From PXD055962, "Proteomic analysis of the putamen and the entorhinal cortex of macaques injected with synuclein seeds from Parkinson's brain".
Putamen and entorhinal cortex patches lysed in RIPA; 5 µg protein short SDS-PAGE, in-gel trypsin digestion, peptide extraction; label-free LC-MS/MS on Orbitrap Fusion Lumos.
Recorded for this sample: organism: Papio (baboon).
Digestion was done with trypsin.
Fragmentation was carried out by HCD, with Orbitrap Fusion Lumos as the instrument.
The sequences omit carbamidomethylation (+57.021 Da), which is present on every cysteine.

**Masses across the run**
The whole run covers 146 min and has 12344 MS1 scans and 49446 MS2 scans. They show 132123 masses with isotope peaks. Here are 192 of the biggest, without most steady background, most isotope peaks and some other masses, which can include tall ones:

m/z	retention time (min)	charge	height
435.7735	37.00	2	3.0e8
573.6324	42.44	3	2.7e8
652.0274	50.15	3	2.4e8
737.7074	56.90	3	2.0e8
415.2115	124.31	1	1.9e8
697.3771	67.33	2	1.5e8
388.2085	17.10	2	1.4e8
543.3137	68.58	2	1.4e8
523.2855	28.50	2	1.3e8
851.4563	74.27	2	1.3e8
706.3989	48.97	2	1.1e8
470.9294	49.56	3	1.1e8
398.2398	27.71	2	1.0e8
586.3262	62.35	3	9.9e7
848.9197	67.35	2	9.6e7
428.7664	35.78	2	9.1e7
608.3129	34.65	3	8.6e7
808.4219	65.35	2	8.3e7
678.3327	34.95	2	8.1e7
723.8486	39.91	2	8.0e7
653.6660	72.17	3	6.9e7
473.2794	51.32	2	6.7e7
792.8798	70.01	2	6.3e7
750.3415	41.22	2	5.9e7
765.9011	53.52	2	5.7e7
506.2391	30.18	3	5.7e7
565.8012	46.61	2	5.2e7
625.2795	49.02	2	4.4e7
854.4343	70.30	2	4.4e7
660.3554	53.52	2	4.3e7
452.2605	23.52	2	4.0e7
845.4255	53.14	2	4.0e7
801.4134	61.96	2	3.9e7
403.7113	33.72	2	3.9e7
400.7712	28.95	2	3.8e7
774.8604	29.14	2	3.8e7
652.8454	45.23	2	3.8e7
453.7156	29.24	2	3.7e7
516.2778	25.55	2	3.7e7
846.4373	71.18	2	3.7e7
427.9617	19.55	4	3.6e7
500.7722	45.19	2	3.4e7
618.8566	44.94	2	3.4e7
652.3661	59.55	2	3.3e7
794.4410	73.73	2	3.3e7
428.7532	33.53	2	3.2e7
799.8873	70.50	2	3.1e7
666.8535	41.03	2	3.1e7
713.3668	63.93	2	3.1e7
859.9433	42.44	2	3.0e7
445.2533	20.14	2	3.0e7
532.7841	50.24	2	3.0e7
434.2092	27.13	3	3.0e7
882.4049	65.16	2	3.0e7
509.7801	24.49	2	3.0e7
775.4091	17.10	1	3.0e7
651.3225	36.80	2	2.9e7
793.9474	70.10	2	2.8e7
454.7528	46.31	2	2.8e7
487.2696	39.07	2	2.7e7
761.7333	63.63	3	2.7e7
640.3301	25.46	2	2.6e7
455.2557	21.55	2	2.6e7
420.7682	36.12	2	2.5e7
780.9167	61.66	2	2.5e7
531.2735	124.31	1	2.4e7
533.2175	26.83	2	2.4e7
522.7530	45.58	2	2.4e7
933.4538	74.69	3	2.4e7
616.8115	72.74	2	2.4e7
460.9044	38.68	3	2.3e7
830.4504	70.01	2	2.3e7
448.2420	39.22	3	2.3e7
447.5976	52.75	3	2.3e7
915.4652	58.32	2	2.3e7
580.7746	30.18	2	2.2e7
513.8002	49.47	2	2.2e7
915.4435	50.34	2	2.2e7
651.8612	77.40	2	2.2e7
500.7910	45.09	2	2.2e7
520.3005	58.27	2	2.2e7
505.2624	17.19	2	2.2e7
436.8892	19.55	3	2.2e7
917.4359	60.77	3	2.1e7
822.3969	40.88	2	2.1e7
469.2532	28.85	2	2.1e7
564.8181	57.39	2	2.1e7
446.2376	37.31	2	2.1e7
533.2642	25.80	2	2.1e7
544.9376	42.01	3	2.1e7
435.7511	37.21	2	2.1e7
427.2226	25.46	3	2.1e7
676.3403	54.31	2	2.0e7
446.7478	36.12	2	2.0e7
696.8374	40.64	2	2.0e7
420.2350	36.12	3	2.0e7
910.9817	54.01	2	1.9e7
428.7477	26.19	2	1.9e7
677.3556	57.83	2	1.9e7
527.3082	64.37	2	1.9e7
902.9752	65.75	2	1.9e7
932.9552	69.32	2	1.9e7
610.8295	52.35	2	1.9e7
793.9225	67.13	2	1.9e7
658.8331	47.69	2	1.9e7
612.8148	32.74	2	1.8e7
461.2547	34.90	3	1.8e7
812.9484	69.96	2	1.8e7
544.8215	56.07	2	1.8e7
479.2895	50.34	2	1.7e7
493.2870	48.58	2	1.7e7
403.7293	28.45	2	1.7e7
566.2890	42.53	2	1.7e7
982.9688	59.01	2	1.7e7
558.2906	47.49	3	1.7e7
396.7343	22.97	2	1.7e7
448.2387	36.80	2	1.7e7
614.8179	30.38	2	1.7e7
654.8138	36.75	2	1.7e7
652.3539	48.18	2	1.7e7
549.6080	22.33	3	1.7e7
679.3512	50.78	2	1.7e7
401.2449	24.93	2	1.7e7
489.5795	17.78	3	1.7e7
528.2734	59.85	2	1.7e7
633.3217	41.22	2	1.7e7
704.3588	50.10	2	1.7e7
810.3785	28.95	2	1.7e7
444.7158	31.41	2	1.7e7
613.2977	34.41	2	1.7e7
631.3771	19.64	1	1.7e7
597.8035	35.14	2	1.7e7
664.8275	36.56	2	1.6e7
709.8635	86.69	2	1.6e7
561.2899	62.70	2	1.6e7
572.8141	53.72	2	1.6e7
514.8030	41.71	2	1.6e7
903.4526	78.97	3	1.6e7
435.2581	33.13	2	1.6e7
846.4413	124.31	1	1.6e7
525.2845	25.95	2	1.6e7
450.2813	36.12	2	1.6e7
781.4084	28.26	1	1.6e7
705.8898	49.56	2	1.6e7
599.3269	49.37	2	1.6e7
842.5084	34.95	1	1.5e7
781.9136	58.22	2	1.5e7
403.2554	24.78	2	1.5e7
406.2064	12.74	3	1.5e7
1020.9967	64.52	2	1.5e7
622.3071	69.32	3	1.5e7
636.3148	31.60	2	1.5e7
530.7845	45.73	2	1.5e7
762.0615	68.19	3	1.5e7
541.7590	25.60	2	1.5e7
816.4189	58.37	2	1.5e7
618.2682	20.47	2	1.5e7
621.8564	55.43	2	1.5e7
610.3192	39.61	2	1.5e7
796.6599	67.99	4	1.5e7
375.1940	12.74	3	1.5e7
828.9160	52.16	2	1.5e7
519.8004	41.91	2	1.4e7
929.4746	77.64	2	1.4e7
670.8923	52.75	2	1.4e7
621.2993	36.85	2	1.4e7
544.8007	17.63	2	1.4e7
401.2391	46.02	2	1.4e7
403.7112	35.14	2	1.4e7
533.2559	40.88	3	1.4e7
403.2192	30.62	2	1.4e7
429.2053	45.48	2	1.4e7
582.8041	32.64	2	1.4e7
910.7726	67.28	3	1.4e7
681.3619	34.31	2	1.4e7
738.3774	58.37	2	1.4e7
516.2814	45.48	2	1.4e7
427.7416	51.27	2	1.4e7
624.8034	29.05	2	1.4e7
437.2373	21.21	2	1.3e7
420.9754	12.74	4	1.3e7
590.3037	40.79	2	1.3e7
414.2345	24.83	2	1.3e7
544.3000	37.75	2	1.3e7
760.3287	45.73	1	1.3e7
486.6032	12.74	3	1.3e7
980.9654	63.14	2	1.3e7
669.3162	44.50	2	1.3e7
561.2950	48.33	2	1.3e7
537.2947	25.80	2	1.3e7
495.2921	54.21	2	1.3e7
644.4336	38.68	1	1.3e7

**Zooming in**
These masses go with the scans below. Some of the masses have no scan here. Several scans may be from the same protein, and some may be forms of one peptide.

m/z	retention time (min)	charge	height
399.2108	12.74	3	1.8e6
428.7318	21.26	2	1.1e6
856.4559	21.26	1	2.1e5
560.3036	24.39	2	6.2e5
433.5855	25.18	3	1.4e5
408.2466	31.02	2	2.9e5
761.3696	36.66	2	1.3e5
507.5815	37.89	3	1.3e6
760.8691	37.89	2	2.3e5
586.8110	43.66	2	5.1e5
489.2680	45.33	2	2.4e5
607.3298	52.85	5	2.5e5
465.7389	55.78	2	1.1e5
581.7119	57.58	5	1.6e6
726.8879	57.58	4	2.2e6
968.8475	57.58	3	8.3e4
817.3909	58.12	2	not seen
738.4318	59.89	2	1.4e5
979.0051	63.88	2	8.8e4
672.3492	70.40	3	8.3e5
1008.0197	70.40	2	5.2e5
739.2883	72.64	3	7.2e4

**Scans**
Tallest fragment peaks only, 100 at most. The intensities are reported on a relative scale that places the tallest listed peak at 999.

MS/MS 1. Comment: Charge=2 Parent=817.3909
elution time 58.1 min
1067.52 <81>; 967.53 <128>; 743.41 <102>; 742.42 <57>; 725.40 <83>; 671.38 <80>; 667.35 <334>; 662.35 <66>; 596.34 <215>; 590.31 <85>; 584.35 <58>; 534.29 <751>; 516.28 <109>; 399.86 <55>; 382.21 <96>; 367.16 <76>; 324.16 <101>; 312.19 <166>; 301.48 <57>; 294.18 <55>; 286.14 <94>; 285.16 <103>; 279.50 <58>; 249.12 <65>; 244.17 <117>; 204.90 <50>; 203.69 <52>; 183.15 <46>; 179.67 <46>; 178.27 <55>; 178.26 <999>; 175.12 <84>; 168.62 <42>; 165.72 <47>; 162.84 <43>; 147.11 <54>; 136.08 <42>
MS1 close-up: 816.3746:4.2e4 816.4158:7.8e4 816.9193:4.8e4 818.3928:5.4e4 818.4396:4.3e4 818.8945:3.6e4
Interpreted peaks: no assignments
Shortlist: no confident match

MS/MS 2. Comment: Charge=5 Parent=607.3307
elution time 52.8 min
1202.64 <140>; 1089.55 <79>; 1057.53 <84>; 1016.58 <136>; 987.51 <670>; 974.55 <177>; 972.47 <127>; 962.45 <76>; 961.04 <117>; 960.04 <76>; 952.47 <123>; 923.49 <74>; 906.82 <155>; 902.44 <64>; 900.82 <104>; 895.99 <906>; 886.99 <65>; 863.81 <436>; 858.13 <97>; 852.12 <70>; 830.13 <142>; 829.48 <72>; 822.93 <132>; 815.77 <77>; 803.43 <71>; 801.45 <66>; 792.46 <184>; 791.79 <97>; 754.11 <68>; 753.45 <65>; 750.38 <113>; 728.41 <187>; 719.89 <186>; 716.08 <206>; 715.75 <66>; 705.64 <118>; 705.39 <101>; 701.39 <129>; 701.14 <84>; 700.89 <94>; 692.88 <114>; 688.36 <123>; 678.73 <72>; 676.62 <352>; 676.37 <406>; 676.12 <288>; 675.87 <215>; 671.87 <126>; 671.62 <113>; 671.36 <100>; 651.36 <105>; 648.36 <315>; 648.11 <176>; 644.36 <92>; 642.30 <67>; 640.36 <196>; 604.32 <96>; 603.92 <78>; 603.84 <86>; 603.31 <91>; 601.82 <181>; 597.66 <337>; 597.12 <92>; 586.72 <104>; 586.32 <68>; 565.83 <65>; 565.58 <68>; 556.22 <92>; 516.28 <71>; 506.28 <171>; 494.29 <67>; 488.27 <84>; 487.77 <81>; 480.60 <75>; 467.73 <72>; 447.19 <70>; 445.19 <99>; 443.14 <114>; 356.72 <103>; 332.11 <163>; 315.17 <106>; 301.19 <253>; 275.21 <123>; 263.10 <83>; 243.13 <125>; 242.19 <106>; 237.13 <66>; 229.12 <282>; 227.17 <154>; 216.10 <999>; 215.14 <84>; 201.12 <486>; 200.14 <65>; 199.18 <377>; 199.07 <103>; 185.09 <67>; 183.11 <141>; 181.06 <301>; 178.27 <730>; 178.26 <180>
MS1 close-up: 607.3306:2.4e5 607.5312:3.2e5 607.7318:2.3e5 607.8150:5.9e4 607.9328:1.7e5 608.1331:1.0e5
Interpreted peaks:
  275.21 y2
  487.77 y8++
  1089.55 y9
  1202.64 y10
  601.82 y10++
  651.36 y11++
  719.89 y12++
  895.99 y16++
  597.66 y16+++
  960.04 y17++
  640.36 y17+++
  1016.58 y18++
  715.75 y19+++
  753.45 y20+++
  791.79 y21+++
  830.13 y22+++
  863.81 y23+++
  906.82 y24+++
  216.10 b2
  315.17 b3
  728.41 y6-H2O
  886.99 y16-H2O++
  199.07 b2-NH3
  603.92 precursor-NH3^5
  332.11 TDD internal
  445.19 VETD internal
  488.27 y8++ M+1
Shortlist:
  SQVETDDLILKPGVVHVIDIDRGEEKK | high, 99%

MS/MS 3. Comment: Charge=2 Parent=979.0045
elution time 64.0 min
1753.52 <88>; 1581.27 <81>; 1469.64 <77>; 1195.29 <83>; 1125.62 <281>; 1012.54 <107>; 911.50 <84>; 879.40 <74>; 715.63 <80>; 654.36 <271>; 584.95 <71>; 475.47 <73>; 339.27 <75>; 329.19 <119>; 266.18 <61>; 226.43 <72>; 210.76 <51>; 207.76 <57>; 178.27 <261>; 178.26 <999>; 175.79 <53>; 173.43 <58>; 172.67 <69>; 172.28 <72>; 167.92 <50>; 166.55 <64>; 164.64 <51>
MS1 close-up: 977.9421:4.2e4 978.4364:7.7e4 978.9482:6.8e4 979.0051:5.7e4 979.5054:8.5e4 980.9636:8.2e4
Interpreted peaks:
  329.19 y3
  654.36 y6
  911.50 y9
  1012.54 y10
  1125.62 y11
Shortlist:
  FDTGSGPAVLTSAVPVEPGR | fairly high, 90%

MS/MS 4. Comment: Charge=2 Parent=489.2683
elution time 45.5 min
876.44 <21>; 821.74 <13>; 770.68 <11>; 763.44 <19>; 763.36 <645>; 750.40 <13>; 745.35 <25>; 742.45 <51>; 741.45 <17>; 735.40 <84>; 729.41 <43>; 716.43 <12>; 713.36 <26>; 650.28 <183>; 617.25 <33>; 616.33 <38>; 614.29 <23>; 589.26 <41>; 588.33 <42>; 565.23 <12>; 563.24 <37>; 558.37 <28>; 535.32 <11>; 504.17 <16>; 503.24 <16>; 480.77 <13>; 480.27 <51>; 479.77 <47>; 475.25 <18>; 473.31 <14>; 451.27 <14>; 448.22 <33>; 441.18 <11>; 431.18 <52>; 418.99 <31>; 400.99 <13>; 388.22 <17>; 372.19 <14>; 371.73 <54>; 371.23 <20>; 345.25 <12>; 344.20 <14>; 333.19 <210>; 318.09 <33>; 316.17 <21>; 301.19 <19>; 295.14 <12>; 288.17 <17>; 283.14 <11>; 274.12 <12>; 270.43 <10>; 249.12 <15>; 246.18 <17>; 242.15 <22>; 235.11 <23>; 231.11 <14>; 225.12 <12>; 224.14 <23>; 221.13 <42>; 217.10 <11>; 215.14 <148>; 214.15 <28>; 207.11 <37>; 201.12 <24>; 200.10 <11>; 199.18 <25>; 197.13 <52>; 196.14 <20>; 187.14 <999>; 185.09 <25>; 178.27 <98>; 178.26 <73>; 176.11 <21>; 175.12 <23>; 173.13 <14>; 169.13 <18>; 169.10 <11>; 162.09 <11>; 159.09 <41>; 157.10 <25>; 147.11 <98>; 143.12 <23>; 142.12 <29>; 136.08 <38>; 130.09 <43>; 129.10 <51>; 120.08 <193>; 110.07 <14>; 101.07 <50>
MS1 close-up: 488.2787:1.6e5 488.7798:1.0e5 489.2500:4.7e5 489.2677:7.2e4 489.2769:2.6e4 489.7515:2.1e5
Interpreted peaks:
  147.11 y1
  301.19 y3
  388.22 y4
  503.24 y5
  616.33 y6
  729.41 y7
  249.12 b2
  129.10 y1-H2O
  130.09 y1-NH3
  231.11 b2-H2O
  344.20 b3-H2O
  221.13 a2
  120.08 imm. F
Shortlist:
  FTILDSPGK | fairly high, 90%
Likely also present: TILSDDWK, 2+, precursor 489.25. Ions: b2 215.14, y2 333.19, y3 448.22, y4 563.24, y5 650.28, y6 763.36, y7 876.44

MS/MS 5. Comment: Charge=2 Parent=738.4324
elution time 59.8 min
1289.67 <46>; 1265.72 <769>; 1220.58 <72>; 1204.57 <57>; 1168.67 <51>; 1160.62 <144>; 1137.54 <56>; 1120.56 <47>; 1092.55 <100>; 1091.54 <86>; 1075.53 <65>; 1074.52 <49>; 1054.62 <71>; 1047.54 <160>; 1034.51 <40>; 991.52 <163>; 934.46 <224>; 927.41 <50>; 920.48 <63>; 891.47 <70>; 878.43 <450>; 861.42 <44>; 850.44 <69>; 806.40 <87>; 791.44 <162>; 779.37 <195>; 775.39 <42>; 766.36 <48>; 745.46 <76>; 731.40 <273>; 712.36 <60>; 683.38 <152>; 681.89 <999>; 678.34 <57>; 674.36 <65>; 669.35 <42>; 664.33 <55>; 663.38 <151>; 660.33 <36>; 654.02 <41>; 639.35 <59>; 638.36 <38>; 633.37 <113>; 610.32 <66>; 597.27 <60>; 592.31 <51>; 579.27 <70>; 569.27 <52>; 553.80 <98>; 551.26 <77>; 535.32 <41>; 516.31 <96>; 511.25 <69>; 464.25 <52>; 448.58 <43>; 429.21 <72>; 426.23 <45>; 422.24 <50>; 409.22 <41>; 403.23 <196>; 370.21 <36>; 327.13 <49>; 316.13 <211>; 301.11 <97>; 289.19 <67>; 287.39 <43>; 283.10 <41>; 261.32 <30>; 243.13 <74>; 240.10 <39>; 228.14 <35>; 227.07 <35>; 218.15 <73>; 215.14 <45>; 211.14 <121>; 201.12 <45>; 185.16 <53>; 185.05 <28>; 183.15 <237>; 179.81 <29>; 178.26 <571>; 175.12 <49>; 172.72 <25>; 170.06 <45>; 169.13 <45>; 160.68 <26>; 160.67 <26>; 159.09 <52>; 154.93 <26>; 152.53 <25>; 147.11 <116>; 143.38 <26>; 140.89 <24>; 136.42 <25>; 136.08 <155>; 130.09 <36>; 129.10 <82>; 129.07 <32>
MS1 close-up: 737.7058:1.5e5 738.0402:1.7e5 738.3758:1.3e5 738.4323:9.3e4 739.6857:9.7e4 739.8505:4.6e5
Interpreted peaks:
  175.12 y1
  731.40 y7
  1054.62 y10
  1168.67 y12
  1265.72 y13
  633.37 y13++
  681.89 y14++
  211.14 b2
  422.24 b5
  745.46 b8
  183.15 a2
  535.32 PGGPLL internal
Shortlist:
  LPPGGPLLPSASLTR | fairly high, 90%
Likely also present: LGEHNIDVLEGNEQFINAAK, 3+, precursor 737.70. Ions: y1 147.11, y2 218.15, y3 289.19, y4 403.23, y5 516.31, b5 551.26, y6 663.38, b7 779.37, y7 791.44, b8 878.43, y8 920.48, b9 991.52, y10 1091.54, b10 1120.56, y11 1220.58

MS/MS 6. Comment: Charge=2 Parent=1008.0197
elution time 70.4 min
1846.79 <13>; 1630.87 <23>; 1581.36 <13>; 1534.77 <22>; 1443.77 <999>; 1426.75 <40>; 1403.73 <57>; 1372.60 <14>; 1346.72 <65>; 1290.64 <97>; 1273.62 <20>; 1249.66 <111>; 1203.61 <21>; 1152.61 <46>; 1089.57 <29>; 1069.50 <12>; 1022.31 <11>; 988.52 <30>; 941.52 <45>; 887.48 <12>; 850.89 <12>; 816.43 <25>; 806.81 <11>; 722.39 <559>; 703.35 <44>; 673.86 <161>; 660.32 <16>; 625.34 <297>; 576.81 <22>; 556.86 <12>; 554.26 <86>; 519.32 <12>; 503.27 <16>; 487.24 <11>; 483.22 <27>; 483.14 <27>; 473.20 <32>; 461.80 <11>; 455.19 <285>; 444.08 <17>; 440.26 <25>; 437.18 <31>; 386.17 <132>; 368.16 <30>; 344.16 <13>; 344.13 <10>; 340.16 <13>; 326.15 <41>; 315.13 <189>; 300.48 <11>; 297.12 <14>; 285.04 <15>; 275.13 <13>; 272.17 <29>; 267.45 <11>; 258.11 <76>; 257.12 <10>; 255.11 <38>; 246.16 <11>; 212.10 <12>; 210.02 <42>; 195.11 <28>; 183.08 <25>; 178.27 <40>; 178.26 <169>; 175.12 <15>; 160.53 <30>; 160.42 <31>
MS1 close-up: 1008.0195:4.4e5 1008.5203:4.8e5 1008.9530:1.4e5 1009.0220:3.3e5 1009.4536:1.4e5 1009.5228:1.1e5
Interpreted peaks:
  175.12 y1
  272.17 y2
  440.26 y4
  941.52 y9
  1152.61 y11
  576.81 y11++
  1249.66 y12
  625.34 y12++
  1346.72 y13
  673.86 y13++
  1443.77 y14
  722.39 y14++
  258.11 b3
  315.13 b4
  386.17 b5
  473.20 b6
  1426.75 y14-NH3
  183.08 b2-H2O
  297.12 b4-H2O
  368.16 b5-H2O
  455.19 b6-H2O
  554.26 b7-H2O
  195.11 PP internal
  212.10 PN internal
  257.12 AGGA internal
Shortlist:
  [+42.0106]-SAGGASVPPPPNPAVSFPAPR | high, 99%

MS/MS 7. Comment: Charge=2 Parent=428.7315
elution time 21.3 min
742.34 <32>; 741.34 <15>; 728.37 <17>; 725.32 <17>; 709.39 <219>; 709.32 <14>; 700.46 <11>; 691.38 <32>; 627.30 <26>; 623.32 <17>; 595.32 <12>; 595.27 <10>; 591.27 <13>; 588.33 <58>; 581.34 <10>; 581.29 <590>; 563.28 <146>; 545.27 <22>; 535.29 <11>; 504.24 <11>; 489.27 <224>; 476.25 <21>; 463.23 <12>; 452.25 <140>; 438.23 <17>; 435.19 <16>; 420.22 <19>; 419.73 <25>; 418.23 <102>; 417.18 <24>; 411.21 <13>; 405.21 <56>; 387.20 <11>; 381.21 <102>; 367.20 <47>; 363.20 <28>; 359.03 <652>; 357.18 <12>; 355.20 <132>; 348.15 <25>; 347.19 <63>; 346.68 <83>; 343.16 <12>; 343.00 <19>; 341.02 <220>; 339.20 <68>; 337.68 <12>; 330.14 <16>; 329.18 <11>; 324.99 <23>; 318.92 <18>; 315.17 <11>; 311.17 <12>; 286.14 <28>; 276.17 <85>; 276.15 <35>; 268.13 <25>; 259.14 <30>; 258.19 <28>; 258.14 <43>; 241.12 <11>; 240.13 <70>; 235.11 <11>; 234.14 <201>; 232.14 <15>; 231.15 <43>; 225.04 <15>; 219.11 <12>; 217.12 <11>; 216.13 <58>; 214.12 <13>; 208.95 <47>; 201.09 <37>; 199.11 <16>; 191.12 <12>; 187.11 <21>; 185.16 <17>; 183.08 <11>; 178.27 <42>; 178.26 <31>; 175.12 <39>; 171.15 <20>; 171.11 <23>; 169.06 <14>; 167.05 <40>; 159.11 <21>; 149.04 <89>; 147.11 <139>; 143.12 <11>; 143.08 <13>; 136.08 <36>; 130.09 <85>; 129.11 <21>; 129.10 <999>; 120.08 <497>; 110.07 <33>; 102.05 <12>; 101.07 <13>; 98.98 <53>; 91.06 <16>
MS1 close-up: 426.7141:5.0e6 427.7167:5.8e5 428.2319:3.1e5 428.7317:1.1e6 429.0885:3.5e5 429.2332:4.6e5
Interpreted peaks:
  147.11 y1
  234.14 y2
  381.21 y3
  452.25 y4
  581.29 y5
  709.39 y6
  355.20 y6++
  276.17 b2
  405.21 b3
  476.25 b4
  623.32 b5
  129.10 y1-H2O
  130.09 y1-NH3
  216.13 y2-H2O
  217.12 y2-NH3
  363.20 y3-H2O
  563.28 y5-H2O
  691.38 y6-H2O
  346.68 y6-NH3++
  259.14 b2-NH3
  387.20 b3-H2O
  595.32 a5
  419.73 precursor-H2O++
  420.22 precursor-NH3++
  183.08 EA-H2O internal
  191.12 AF-CO internal
  201.09 EA internal
  219.11 AF internal
  235.11 FS internal
  240.13 KE-H2O internal
  258.14 KE internal
  311.17 KEA-H2O internal
  329.18 KEA internal
  330.14 EAF-H2O internal
  348.15 EAF internal
  435.19 EAFS internal
  102.05 imm. E
  120.08 imm. F
Shortlist:
  FKEAFSK | high, 99%

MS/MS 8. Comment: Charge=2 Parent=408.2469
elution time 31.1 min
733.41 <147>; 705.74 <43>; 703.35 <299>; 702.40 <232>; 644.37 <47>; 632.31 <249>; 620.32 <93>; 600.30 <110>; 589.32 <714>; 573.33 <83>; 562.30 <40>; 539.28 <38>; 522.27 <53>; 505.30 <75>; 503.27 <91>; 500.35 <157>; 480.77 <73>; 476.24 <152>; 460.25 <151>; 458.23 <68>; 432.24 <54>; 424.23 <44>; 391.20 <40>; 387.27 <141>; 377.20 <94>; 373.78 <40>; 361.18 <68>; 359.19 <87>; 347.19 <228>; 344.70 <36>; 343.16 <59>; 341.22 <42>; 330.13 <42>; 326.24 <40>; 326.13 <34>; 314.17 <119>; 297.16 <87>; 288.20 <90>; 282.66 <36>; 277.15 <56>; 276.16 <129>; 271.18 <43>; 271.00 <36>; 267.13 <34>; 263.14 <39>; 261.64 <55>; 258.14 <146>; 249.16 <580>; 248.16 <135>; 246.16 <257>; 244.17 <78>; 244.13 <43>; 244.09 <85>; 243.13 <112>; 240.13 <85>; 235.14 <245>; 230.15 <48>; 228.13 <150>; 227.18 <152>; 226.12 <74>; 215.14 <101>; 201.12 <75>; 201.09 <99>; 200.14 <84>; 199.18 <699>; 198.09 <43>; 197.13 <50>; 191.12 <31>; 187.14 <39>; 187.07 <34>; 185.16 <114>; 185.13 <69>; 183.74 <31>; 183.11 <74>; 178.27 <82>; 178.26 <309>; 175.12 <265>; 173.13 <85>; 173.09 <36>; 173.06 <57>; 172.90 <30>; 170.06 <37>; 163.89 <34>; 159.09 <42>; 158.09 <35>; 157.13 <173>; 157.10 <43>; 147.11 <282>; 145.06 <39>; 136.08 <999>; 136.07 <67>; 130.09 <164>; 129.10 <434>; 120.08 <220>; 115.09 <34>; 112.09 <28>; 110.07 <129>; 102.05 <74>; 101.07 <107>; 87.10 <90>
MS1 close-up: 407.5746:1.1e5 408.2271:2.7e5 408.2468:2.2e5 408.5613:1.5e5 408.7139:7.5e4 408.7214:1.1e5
Interpreted peaks:
  147.11 y1
  276.16 y2
  347.19 y3
  476.24 y4
  589.32 y5
  702.40 y6
  227.18 b2
  129.10 y1-H2O
  130.09 y1-NH3
  258.14 y2-H2O
  458.23 y4-H2O
  199.18 a2
  314.17 LEA internal
  330.13 EAE internal
  102.05 imm. E
Shortlist:
  LLLEAEK | medium, 65%
  IILEAEK | very low, 30%

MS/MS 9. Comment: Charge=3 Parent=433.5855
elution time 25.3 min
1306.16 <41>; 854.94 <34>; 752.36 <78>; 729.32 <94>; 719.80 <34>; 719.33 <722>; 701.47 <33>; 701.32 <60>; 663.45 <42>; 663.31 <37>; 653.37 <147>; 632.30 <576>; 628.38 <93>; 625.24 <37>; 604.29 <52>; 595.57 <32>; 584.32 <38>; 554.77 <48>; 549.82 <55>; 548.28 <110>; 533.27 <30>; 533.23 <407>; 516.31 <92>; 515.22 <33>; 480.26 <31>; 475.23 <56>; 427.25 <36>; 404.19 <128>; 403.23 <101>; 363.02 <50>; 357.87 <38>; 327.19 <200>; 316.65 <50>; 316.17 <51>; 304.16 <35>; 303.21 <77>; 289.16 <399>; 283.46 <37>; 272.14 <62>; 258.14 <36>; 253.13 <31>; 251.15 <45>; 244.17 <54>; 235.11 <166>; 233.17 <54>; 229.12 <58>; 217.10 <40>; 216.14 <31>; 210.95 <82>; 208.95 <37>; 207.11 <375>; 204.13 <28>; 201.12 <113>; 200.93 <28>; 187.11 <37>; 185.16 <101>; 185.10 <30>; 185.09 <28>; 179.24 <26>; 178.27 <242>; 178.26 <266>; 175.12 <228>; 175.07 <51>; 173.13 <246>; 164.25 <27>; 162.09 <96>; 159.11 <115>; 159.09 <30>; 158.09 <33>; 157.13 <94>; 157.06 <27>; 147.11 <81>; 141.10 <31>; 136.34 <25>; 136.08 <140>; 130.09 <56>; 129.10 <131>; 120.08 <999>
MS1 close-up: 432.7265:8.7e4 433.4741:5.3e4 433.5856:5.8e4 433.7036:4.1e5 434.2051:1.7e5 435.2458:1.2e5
Interpreted peaks: no assignments
Shortlist: unknown

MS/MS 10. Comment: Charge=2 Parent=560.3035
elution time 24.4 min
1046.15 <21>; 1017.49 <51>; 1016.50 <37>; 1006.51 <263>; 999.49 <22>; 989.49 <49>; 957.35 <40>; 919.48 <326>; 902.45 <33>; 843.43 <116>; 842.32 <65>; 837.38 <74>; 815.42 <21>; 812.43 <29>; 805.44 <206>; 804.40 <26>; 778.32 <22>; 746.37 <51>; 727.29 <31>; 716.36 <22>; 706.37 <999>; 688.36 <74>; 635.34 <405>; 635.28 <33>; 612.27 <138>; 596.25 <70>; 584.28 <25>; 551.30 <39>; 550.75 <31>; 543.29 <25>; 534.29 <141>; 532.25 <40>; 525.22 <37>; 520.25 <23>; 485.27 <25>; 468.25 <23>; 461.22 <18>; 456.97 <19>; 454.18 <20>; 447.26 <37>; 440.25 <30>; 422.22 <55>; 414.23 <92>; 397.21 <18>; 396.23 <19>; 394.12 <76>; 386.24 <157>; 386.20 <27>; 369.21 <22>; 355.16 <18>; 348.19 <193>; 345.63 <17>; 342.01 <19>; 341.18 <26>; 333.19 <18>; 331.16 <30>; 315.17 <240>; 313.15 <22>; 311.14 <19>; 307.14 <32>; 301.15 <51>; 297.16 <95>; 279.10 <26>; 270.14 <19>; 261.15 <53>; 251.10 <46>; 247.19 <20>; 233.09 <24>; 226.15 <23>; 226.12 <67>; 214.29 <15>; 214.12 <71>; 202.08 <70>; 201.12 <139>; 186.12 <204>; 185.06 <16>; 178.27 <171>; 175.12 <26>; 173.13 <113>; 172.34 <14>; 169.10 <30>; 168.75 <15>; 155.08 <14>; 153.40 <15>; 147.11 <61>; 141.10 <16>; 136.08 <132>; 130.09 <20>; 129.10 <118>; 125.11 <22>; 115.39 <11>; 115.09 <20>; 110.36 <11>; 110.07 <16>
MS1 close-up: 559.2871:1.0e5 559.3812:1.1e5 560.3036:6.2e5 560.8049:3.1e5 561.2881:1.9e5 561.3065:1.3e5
Interpreted peaks:
  147.11 y1
  261.15 y2
  348.19 y3
  447.26 y4
  534.29 y5
  635.34 y6
  706.37 y7
  805.44 y8
  919.48 y9
  1006.51 y10
  201.12 b2
  315.17 b3
  414.23 b4
  485.27 b5
  129.10 y1-H2O
  130.09 y1-NH3
  331.16 y3-NH3
  688.36 y7-H2O
  902.45 y9-NH3
  989.49 y10-NH3
  297.16 b3-H2O
  396.23 b4-H2O
  397.21 b4-NH3
  468.25 b5-NH3
  173.13 a2
  386.24 a4
  551.30 precursor-H2O++
  186.12 NV-CO internal
  202.08 SN internal
  214.12 NV internal
  301.15 SNV internal
  386.20 NVAT internal
Shortlist:
  LSNVATSVSNK | high, 99%
Likely also present: YDDMAACM[+15.9949]K, 2+, precursor 560.71. Ions: b2 279.10, b3 394.12, y3 454.18, y4 525.22, y5 596.25, y6 727.29, y7 842.32, y8 957.35

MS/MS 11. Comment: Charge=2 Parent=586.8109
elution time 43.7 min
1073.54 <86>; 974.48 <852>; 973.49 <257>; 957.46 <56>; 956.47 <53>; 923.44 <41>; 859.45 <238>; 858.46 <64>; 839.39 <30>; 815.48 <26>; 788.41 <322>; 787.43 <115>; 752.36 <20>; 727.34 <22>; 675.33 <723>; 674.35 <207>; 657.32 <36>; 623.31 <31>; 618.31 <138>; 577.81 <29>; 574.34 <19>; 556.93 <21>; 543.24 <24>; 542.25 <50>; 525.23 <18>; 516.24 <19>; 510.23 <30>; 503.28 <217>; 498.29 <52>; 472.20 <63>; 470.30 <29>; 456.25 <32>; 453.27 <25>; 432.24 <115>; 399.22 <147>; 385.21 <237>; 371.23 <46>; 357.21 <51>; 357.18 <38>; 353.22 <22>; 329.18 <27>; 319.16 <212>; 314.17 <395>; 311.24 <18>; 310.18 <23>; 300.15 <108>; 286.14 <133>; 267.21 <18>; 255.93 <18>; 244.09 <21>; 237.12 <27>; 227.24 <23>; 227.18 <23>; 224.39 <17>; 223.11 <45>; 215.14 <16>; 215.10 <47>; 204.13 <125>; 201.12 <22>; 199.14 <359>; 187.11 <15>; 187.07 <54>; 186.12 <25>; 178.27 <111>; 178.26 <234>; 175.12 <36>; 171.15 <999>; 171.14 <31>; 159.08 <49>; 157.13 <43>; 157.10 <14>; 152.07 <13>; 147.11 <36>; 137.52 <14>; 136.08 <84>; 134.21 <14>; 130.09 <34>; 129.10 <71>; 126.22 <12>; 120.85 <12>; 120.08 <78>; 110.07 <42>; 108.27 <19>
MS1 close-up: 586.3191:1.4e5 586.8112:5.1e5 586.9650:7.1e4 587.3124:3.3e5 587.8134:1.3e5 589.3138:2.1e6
Interpreted peaks: no assignments
Shortlist: unknown
Part of the spectrum fits: VVDALGNAIDGK, 2+, precursor 586.32. Ions: y1 147.11, b2 199.14, y2 204.13, b3 314.17, y3 319.16, b4 385.21, y4 432.24, b5 498.29, y5 503.28, y7 674.35, y8 787.43, y9 858.46, y10 973.49

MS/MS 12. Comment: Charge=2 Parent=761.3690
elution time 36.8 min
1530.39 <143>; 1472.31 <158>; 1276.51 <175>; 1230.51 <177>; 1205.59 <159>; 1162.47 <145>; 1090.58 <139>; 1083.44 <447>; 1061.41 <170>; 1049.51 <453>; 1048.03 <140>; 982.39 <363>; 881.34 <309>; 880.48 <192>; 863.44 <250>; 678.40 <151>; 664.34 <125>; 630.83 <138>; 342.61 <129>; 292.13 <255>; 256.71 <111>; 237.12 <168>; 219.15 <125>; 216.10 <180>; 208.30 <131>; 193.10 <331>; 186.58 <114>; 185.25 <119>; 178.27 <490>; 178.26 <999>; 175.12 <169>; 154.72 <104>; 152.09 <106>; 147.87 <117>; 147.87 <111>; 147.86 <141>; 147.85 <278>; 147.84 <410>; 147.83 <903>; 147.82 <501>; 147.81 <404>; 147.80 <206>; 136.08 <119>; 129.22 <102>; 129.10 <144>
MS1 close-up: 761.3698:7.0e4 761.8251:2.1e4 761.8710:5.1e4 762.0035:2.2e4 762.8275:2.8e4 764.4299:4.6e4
Interpreted peaks:
  175.12 y1
  863.44 y7
  1049.51 y9
  1205.59 y11
  216.10 b2
Shortlist:
  SQTGVGELTTQNMR | fairly high, 90%

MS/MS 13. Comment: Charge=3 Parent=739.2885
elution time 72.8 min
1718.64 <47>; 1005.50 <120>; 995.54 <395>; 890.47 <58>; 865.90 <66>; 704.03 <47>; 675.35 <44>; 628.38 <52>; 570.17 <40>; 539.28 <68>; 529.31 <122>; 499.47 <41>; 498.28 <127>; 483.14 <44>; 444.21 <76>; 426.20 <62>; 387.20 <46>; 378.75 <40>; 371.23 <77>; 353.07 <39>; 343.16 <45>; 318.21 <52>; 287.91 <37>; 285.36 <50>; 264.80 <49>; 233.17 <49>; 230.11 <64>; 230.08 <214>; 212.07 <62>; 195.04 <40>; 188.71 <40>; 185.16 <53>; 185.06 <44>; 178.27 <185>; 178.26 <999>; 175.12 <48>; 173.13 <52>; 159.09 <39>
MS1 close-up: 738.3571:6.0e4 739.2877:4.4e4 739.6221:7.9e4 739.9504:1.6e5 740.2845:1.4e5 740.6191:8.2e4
Interpreted peaks: no assignments
Shortlist: no peptide assigned

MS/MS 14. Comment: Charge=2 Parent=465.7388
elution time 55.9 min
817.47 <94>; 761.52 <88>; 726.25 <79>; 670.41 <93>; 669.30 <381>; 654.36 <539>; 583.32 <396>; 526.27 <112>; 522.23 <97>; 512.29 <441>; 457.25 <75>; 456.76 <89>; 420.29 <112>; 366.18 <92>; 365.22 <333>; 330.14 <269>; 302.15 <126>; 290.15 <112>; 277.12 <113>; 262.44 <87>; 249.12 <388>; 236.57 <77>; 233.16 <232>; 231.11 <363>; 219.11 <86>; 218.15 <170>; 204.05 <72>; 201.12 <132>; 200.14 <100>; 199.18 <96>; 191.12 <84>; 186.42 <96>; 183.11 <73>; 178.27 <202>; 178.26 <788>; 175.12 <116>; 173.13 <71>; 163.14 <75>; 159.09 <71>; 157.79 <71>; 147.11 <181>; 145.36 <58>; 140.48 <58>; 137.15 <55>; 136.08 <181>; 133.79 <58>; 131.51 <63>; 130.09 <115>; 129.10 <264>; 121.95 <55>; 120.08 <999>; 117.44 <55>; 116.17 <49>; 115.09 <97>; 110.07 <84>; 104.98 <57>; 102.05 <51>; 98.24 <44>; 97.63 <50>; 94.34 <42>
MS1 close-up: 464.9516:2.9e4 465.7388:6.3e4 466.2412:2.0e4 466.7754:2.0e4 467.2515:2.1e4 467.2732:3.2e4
Interpreted peaks:
  147.11 y1
  218.15 y2
  365.22 y3
  512.29 y4
  583.32 y5
  654.36 y6
  277.12 b2
  129.10 y1-H2O
  130.09 y1-NH3
  200.14 y2-H2O
  201.12 y2-NH3
  330.14 b3-H2O
  102.05 a1
  249.12 a2
  191.12 FA-CO internal
  219.11 FA internal
  290.15 FAA internal
  366.18 AFF internal
  120.08 imm. F
Shortlist:
  EFAAFFAK | high, 99%

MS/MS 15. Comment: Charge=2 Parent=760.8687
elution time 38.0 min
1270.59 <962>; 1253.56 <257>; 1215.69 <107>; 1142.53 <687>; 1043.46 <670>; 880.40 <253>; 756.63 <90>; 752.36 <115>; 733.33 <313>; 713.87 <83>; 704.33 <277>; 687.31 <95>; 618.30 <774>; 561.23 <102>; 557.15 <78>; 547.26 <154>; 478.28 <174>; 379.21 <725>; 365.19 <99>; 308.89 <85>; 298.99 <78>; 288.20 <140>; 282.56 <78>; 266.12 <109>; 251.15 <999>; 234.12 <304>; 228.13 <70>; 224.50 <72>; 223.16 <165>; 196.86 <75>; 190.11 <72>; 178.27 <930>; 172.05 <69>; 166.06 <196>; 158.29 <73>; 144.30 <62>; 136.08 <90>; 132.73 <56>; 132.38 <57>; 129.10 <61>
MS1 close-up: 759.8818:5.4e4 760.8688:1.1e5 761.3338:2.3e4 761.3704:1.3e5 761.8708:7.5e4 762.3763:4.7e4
Interpreted peaks:
  547.26 y4
  618.30 y5
  733.33 y6
  880.40 y7
  1043.46 y8
  1142.53 y9
  1270.59 y10
  704.33 y11++
  251.15 b2
  379.21 b3
  478.28 b4
  1253.56 y10-NH3
  223.16 a2
  752.36 precursor-NH3++
  228.13 QV internal
  266.12 HQ internal
  365.19 HQV internal
  136.08 imm. Y
Shortlist:
  LHQVYFDAPTCR[+14.0157] | fairly high, 85%

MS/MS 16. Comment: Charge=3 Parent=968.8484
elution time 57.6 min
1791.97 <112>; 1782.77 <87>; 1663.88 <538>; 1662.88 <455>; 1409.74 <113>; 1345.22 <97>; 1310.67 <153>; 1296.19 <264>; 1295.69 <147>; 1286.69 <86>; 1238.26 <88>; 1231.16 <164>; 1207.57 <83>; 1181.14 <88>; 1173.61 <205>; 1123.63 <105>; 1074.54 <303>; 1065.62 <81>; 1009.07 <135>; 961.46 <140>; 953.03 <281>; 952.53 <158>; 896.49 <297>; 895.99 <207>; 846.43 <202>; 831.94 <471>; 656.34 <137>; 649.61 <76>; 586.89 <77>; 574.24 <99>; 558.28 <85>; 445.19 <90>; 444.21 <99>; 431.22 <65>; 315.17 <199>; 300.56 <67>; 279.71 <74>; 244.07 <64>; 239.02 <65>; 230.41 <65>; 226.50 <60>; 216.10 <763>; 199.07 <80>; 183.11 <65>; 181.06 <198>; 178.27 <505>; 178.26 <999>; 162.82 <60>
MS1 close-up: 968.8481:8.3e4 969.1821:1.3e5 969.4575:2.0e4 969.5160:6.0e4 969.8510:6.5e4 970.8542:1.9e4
Against scan 2, this peptide measures about 128.09 Da lighter. The peaks in common include that scan's b2 and b3. Shifted by that mass, divided by the ion's charge: scan 2's y9 to 961.46 (y8 here), y10 to 1074.54 (y9 here), y16++ to 831.94 (y15++ here), y17++ to 895.99 (y16++ here), y18++ to 952.53 (y17++ here).
Interpreted peaks:
  846.43 y7
  961.46 y8
  1074.54 y9
  1173.61 y10
  1310.67 y11
  1409.74 y12
  1662.88 y15
  831.94 y15++
  895.99 y16++
  952.53 y17++
  1009.07 y18++
  1065.62 y19++
  1231.16 y22++
  1295.69 y23++
  1345.22 y24++
  216.10 b2
  315.17 b3
  444.21 b4
  445.19 y4-NH3
  1286.69 y23-H2O++
  199.07 b2-NH3
  896.49 y16++ M+1
  953.03 y17++ M+1
  1296.19 y23++ M+1
  1663.88 y15 M+1
Shortlist:
  SQVETDDLILKPGVVHVIDIDRGEEK | high, 99%

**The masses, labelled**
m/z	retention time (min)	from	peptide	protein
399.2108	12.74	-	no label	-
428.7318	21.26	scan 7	FKEAFSK	CHST9
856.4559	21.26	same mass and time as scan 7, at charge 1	FKEAFSK	CHST9
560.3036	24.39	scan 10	LSNVATSVSNK	SLC32A1
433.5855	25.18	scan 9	no label	-
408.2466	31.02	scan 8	LLLEAEK (I or L uncertain)	ROCK2
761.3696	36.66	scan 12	SQTGVGELTTQNMR	EXOC4
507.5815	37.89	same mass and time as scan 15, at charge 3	LHQVYFDAPTCR[+14.0157]	SYP
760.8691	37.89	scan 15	LHQVYFDAPTCR[+14.0157]	SYP
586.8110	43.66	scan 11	no label	-
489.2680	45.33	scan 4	FTILDSPGK	UGGT1
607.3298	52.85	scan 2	SQVETDDLILKPGVVHVIDIDRGEEKK	CHST9
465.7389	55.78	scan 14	EFAAFFAK	EXOC4
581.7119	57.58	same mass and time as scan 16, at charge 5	SQVETDDLILKPGVVHVIDIDRGEEK	CHST9
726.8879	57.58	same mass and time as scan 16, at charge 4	SQVETDDLILKPGVVHVIDIDRGEEK	CHST9
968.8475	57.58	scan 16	SQVETDDLILKPGVVHVIDIDRGEEK	CHST9
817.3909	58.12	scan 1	no label	-
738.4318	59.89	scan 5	LPPGGPLLPSASLTR	CRTC1
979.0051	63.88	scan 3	FDTGSGPAVLTSAVPVEPGR	AGRN
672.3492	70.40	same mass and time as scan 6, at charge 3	[+42.0106]-SAGGASVPPPPNPAVSFPAPR	MAL2
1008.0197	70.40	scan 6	[+42.0106]-SAGGASVPPPPNPAVSFPAPR	MAL2
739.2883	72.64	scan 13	no label	-

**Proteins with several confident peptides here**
- Scans 2, 7 and 16: 3 peptides of Aquaporin-4 (CHST9, A0A2I3MT76, Papio anubis). These scans cover residues 265-271 and 288-314 of its 326 residues.
- Scans 12 and 14: 2 peptides of Exocyst complex component Sec8 (EXOC4, A0A8I5N4E6, Papio anubis). These scans cover residues 424-431 and 935-948 of its 974 residues.